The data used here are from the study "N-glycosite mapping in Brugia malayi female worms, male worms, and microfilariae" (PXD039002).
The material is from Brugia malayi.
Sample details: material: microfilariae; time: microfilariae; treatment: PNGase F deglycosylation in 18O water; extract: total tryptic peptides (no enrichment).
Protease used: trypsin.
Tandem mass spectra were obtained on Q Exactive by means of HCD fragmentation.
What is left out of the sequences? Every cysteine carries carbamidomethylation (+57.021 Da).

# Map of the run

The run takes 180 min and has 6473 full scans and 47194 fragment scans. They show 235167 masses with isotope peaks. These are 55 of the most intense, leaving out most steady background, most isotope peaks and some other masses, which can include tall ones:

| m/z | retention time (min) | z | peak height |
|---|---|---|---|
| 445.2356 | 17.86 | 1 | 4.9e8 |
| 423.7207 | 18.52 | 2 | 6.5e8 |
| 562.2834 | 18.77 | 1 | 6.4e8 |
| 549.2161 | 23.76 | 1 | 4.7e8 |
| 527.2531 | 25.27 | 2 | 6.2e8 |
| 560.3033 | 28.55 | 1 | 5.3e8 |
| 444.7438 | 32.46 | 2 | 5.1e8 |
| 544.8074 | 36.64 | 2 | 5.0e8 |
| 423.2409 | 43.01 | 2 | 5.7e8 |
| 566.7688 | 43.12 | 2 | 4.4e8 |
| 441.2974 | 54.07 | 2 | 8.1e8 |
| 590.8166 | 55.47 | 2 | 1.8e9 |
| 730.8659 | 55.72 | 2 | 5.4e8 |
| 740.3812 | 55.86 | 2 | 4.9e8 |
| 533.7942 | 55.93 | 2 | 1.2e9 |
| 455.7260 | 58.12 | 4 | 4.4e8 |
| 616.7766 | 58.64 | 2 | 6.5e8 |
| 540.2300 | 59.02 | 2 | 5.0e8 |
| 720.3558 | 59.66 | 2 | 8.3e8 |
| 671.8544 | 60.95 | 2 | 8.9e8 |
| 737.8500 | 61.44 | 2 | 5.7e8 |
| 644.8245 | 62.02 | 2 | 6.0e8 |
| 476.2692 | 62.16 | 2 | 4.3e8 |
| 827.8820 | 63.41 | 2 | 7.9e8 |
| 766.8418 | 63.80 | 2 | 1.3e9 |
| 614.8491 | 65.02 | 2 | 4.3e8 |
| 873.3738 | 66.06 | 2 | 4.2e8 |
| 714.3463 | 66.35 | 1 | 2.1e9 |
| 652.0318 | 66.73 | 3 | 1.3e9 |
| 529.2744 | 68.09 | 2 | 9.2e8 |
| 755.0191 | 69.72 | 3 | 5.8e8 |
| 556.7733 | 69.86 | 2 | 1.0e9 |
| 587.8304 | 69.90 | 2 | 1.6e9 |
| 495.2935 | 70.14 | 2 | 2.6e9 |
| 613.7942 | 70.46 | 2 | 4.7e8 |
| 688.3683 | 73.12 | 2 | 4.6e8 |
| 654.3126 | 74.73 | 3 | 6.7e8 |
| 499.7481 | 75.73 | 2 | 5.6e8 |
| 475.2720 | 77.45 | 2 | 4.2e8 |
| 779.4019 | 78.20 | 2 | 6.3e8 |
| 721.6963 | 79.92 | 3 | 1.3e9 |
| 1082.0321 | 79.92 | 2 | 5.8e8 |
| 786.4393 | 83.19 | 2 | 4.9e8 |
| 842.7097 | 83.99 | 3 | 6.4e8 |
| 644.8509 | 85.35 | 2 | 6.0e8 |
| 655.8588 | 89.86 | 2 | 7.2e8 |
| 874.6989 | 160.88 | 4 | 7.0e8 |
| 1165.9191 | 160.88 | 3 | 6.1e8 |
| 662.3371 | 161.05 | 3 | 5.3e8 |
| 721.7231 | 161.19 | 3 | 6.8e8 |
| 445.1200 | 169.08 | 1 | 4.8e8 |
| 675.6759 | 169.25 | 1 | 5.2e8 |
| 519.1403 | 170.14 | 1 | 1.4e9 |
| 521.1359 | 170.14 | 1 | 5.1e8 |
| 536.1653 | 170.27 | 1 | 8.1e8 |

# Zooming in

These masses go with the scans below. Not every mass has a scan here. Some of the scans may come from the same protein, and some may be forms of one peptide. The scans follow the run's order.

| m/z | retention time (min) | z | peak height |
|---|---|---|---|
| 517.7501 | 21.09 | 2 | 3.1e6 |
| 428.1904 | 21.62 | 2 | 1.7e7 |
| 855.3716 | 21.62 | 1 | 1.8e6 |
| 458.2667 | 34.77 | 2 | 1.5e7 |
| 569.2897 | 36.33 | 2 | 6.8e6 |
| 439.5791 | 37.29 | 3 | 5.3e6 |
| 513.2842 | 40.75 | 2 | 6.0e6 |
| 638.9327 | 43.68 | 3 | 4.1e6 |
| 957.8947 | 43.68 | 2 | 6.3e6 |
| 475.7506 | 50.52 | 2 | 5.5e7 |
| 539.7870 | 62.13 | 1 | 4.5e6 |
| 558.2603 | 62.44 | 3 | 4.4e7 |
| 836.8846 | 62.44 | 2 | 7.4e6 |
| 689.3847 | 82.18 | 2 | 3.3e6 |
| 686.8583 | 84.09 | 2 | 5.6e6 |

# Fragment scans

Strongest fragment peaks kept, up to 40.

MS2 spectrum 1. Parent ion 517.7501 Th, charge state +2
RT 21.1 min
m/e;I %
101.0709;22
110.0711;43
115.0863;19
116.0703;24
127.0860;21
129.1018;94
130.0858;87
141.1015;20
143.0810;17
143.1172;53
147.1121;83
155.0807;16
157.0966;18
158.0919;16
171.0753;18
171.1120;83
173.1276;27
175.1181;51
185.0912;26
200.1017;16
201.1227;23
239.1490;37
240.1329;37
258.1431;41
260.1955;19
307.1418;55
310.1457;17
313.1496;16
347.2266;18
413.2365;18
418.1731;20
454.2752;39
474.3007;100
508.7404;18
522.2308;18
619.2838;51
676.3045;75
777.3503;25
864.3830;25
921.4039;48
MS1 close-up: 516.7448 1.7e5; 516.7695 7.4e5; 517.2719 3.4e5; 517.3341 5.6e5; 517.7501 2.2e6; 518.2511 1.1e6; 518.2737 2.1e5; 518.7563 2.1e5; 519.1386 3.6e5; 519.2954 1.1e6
ID: LGSTGPSQCK
Chance of being right: 0.99
Matched peaks: 129.1018 is y1-H2O, 130.0858 is y1-NH3, 147.1121 is y1, 171.1120 is b2, 676.3045 is y6, 307.1418 is y2, 143.1172 is a2, 619.2838 is y5, 921.4039 is y9, 258.1431 is b3, 240.1329 is b3-H2O, 185.0912 is int(PS), 777.3503 is y7, 864.3830 is y8, 101.0709 is imm(Q), 127.0860 is int(GP-CO), 418.1731 is y3-NH3, 508.7404 is precursor-H2O++, 157.0966 is int(PS-CO), 522.2308 is y4, 310.1457 is y5++, 155.0807 is int(GP), 313.1496 is int(PSQ)

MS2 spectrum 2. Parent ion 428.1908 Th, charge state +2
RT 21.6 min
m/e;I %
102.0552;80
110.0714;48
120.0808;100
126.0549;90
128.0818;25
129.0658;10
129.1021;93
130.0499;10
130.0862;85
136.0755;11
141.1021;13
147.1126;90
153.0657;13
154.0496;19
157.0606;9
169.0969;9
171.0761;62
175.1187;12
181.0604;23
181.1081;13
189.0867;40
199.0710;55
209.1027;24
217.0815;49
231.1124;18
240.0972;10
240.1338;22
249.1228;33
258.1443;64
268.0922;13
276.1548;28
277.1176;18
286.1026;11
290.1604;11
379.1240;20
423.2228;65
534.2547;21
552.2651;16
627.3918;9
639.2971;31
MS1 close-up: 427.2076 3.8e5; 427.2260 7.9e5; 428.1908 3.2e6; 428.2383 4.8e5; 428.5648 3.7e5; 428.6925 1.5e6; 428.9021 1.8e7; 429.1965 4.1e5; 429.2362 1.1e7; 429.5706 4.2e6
ID: ESSEFEK
Chance of being right: 0.99
Matched peaks: 120.0808 is imm(F), 129.1021 is y1-H2O, 147.1126 is y1, 130.0862 is y1-NH3, 102.0552 is a1, 423.2228 is y3, 258.1443 is y2-H2O, 199.0710 is b2-H2O, 217.0815 is b2, 189.0867 is a2, 249.1228 is int(EF-CO), 639.2971 is y5, 276.1548 is y2, 534.2547 is y4-H2O, 277.1176 is int(EF), 552.2651 is y4, 286.1026 is b3-H2O

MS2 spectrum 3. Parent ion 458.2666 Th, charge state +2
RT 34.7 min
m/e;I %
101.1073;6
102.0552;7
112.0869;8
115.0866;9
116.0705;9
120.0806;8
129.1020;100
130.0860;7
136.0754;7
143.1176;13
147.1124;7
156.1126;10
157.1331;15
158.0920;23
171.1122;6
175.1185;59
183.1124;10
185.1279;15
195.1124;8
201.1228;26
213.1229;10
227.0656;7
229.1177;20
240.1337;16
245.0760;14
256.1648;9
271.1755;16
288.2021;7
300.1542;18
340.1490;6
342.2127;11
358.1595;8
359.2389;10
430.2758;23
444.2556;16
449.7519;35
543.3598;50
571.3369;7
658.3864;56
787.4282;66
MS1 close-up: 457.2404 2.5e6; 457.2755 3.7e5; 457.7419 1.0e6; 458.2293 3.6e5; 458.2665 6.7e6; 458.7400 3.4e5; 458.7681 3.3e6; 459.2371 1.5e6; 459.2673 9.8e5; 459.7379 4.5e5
ID: KEDLAALR
Chance of being right: 0.99
Matched peaks: 787.4282 is y7, 175.1185 is y1, 658.3864 is y6, 543.3598 is y5, 449.7519 is precursor-NH3++, 201.1228 is int(DL-CO), 430.2758 is y4, 158.0920 is y1-NH3, 229.1177 is int(DL), 300.1542 is int(DLA), 240.1337 is b2-H2O, 271.1755 is y2-NH3, 185.1279 is int(LA), 157.1331 is int(LA-CO), 245.0760 is int(ED), 342.2127 is y3-NH3, 359.2389 is y3, 256.1648 is int(LAA), 358.1595 is int(EDL), 112.0869 is imm(R-NH3), 102.0552 is imm(E), 288.2021 is y2, 227.0656 is int(ED-H2O), 101.1073 is a1, 340.1490 is int(EDL-H2O)

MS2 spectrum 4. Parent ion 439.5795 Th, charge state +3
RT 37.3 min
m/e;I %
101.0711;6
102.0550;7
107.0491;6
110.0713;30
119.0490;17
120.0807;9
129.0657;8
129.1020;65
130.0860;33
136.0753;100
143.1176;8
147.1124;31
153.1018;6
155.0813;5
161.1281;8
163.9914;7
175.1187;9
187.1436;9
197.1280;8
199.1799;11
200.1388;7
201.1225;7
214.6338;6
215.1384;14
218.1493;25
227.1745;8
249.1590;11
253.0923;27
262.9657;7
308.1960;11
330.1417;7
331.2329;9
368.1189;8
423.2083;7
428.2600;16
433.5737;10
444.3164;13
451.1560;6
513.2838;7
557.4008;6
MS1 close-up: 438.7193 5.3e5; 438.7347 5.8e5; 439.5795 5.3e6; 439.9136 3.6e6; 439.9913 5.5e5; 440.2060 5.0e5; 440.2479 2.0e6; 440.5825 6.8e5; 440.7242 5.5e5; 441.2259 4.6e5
ID: YKDHDTILIAK
Chance of being right: 0.99
Matched peaks: 136.0753 is imm(Y), 129.1020 is y1-H2O, 130.0860 is y1-NH3, 147.1124 is y1, 110.0713 is imm(H), 253.0923 is int(DH), 218.1493 is y2, 215.1384 is int(TI), 444.3164 is y4, 199.1799 is int(IL-CO), 433.5737 is precursor-H2O+++, 331.2329 is y3, 187.1436 is int(TI-CO), 197.1280 is int(TI-H2O), 368.1189 is int(DHD), 227.1745 is int(IL), 200.1388 is y2-H2O, 513.2838 is y9++, 330.1417 is b5++, 201.1225 is y2-NH3, 557.4008 is y5

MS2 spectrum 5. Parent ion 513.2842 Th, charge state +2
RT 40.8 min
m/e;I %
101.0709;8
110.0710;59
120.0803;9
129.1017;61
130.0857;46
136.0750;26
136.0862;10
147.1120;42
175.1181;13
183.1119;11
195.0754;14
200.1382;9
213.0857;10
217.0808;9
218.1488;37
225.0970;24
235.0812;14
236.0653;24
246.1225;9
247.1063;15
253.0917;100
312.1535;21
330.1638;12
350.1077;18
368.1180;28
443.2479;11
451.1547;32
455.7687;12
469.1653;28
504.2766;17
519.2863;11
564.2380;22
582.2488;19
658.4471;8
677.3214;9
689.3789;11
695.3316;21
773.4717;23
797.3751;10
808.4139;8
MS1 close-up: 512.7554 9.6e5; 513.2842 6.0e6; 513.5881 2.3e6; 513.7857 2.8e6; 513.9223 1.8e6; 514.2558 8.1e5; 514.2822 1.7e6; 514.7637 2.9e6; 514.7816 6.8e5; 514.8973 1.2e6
ID: DHDTILIAK
Chance of being right: 0.99
Matched peaks: 253.0917 is b2, 129.1017 is y1-H2O, 110.0710 is imm(H), 130.0857 is y1-NH3, 147.1120 is y1, 218.1488 is y2, 451.1547 is b4-H2O, 368.1180 is b3, 469.1653 is b4, 225.0970 is a2, 773.4717 is y7, 564.2380 is b5-H2O, 312.1535 is int(DTI-H2O), 695.3316 is b6, 582.2488 is b5, 350.1077 is b3-H2O, 504.2766 is precursor-H2O++, 235.0812 is b2-H2O, 330.1638 is int(DTI), 455.7687 is y8++, 443.2479 is int(DTIL), 200.1382 is y2-H2O, 217.0808 is int(DT), 677.3214 is b6-H2O, 658.4471 is y6, 808.4139 is b7

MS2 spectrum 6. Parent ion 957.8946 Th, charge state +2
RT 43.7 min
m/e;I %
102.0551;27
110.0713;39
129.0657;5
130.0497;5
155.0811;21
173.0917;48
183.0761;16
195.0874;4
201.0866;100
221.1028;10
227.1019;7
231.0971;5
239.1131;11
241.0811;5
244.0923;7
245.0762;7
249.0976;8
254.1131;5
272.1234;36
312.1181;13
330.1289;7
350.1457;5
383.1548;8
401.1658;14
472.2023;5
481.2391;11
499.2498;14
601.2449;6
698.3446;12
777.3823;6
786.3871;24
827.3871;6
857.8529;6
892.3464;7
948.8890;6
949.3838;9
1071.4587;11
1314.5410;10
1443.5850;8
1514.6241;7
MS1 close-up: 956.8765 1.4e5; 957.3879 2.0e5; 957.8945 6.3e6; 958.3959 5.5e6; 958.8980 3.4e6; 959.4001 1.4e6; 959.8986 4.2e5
ID: AEAEAENEDEEAQHTEL
Chance of being right: 0.99
Matched peaks: 201.0866 is b2, 173.0917 is a2, 110.0713 is imm(H), 272.1234 is b3, 102.0551 is imm(E), 183.0761 is b2-H2O, 401.1658 is b4, 499.2498 is y4, 312.1181 is int(EAE-H2O), 698.3446 is y6, 239.1131 is int(HT), 481.2391 is y4-H2O, 1071.4587 is y9, 221.1028 is int(HT-H2O), 1314.5410 is y11, 949.3838 is precursor-NH3++, 383.1548 is b4-H2O, 1443.5850 is y12, 1514.6241 is y13, 244.0923 is int(EN), 245.0762 is int(ED), 892.3464 is b16++, 330.1289 is int(EAE), 601.2449 is b6, 948.8890 is precursor-H2O++, 827.3871 is y7, 857.8529 is y15++, 472.2023 is b5, 254.1131 is b3-H2O, 231.0971 is int(TE)

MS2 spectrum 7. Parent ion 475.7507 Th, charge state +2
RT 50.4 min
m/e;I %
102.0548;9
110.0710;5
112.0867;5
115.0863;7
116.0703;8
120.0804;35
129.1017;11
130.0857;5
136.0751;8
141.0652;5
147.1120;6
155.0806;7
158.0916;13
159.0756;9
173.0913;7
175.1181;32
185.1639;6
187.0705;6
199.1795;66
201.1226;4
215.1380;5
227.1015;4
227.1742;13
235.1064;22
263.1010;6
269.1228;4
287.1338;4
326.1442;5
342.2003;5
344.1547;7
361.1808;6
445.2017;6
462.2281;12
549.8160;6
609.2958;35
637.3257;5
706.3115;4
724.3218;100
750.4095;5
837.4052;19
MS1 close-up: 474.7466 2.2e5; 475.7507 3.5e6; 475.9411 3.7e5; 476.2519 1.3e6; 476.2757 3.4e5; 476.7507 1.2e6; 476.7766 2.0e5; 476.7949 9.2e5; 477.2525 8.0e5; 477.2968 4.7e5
ID: IIDFTGER
Chance of being right: 0.99
Matched peaks: 724.3218 is y6, 199.1795 is a2, 609.2958 is y5, 120.0804 is imm(F), 175.1181 is y1, 235.1064 is int(DF-CO), 837.4052 is y7, 158.0916 is y1-NH3, 227.1742 is b2, 462.2281 is y4, 102.0548 is imm(E), 159.0756 is int(TG), 344.1547 is y3-NH3, 263.1010 is int(DF), 187.0705 is int(GE), 361.1808 is y3, 445.2017 is y4-NH3, 112.0867 is imm(R-NH3), 342.2003 is b3, 141.0652 is int(TG-H2O), 706.3115 is y6-H2O, 287.1338 is y2-NH3

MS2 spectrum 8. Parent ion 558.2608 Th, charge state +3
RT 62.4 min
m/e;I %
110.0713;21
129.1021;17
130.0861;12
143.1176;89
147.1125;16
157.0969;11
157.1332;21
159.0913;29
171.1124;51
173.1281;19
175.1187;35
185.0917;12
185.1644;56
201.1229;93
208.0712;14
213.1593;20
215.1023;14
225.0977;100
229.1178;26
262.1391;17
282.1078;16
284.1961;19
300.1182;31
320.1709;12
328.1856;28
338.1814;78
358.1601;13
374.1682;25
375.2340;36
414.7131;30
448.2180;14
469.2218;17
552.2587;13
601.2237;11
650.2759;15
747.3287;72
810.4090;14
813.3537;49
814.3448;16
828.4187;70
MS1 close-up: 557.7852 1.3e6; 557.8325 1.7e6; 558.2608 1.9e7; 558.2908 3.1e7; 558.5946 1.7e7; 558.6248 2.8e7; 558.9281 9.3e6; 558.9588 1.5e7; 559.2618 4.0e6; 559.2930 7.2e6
ID: SHLMTQDIPSDWDK
Chance of being right: 0.99
Matched peaks: 225.0977 is b2, 338.1814 is b3, 747.3287 is y6, 813.3537 is b7, 300.1182 is int(PSD), 159.0913 is imm(W), 374.1682 is y6++, 110.0713 is imm(H), 262.1391 is y2, 469.2218 is b4, 129.1021 is y1-H2O, 147.1125 is y1, 282.1078 is int(PSD-H2O), 650.2759 is y5, 448.2180 is y3, 320.1709 is b3-H2O, 130.0861 is y1-NH3, 601.2237 is int(PSDWD)

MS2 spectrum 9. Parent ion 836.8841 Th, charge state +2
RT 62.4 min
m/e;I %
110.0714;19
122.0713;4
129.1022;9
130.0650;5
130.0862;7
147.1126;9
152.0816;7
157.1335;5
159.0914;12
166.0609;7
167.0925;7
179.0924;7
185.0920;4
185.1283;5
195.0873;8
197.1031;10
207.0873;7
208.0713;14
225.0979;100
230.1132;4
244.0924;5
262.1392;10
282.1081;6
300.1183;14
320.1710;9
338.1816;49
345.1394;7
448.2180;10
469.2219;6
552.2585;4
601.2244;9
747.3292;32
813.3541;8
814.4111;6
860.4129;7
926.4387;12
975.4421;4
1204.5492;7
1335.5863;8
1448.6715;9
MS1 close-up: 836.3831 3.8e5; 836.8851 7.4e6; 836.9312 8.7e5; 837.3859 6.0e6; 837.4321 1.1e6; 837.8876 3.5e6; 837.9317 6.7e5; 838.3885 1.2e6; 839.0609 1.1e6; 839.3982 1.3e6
The same neutral mass as scan 8, at another charge and at about the same time. Recurring here: scan 8's b2, b3, b4, b7, y1, y2, y3 and y6.
ID: SHLMTQDIPSDWDK
Chance of being right: 0.99
Matched peaks: 225.0979 is b2, 338.1816 is b3, 747.3292 is y6, 110.0714 is imm(H), 300.1183 is int(PSD), 159.0914 is imm(W), 926.4387 is b8, 197.1031 is a2, 262.1392 is y2, 448.2180 is y3, 320.1710 is b3-H2O, 601.2244 is int(PSDWD), 147.1126 is y1, 129.1022 is y1-H2O, 1448.6715 is y12, 813.3541 is b7, 1335.5863 is y11, 130.0862 is y1-NH3, 1204.5492 is y10, 207.0873 is b2-H2O, 860.4129 is y7, 345.1394 is int(TQD), 282.1081 is int(PSD-H2O), 469.2219 is b4, 244.0924 is int(QD), 230.1132 is int(TQ), 975.4421 is y8, 185.0920 is int(PS), 552.2585 is y9++

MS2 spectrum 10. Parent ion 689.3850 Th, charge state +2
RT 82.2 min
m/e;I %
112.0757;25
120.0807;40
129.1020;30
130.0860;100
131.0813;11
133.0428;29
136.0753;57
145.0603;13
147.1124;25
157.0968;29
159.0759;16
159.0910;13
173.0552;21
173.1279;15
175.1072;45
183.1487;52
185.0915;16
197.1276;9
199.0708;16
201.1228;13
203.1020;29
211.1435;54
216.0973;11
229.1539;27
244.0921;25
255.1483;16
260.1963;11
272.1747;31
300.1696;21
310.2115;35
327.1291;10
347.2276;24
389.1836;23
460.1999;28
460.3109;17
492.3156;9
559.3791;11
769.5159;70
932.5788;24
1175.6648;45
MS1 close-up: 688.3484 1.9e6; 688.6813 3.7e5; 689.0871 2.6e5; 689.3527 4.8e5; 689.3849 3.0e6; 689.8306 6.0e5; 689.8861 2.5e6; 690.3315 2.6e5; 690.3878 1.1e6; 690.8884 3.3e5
ID: TTN[Deamidated]GAYPIVISLK
Chance of being right: 0.98
Matched peaks: 130.0860 is y1-NH3, 769.5159 is y7, 136.0753 is imm(Y), 211.1435 is int(PI), 183.1487 is int(PI-CO), 1175.6648 is y11, 175.1072 is a2, 310.2115 is int(PIV), 129.1020 is y1-H2O, 203.1020 is b2, 147.1124 is y1, 244.0921 is int(N[Deamidated]GA), 932.5788 is y8, 347.2276 is y3, 389.1836 is int(GAYP), 173.0552 is int(N[Deamidated]G), 460.3109 is y4, 185.0915 is b2-H2O, 173.1279 is int(IS-CO), 201.1228 is int(IS), 145.0603 is int(N[Deamidated]G-CO), 559.3791 is y5, 260.1963 is y2

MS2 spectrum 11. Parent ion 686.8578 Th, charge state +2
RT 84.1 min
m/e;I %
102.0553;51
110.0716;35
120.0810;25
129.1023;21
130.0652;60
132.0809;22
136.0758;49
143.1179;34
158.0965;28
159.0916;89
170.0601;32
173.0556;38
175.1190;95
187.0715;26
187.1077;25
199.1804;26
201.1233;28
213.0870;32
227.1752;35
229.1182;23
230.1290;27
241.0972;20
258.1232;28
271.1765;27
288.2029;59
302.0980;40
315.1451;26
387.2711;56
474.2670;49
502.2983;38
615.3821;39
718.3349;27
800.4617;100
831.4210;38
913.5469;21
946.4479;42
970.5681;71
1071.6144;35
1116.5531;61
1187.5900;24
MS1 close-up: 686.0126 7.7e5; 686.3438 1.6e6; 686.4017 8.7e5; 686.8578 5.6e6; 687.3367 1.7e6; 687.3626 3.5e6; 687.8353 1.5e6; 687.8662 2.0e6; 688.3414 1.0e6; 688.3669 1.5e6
ID: DGETGLNALDVIR
Chance of being right: 0.99
Matched peaks: 800.4617 is y7, 175.1190 is y1, 970.5681 is y9, 288.2029 is y2, 387.2711 is y3, 102.0553 is imm(E), 302.0980 is b3, 615.3821 is y5, 502.2983 is y4, 173.0556 is b2, 1071.6144 is y10, 271.1765 is y2-NH3, 913.5469 is y8

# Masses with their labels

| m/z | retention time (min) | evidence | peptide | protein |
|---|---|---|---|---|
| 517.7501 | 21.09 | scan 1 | LGSTGPSQCK | Bma-clec-78 |
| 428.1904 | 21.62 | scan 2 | ESSEFEK | pdi |
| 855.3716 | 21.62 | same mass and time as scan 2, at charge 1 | ESSEFEK | pdi |
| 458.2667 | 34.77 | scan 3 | KEDLAALR | pdi |
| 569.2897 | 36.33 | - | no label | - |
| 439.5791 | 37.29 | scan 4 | YKDHDTILIAK | pdi |
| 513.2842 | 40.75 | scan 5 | DHDTILIAK | pdi |
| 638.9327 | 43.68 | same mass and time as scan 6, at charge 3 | AEAEAENEDEEAQHTEL | pdi |
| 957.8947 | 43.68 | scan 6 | AEAEAENEDEEAQHTEL | pdi |
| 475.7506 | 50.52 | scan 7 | IIDFTGER | pdi |
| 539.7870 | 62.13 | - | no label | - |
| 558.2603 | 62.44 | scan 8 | SHLMTQDIPSDWDK | pdi |
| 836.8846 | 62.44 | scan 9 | SHLMTQDIPSDWDK | pdi |
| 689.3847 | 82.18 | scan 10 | TTN[Deamidated]GAYPIVISLK | Bma-clec-78 |
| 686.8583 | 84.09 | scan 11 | DGETGLNALDVIR | Bma-clec-78 |

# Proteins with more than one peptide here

- Scans 1, 10 and 11: 3 peptides of GCC2 and GCC3 family protein (Bma-clec-78, A0A4E9EU22). These scans cover residues 966-978, 1094-1106 and 2029-2038 of its 3579 residues.
- Scans 2, 3, 4, 5, 6, 7, 8 and 9: 7 peptides of Protein disulfide-isomerase (pdi, A0A1S0S010). These scans cover residues 266-272, 311-318, 355-368, 416-426, 455-462 and 487-503 of its 503 residues.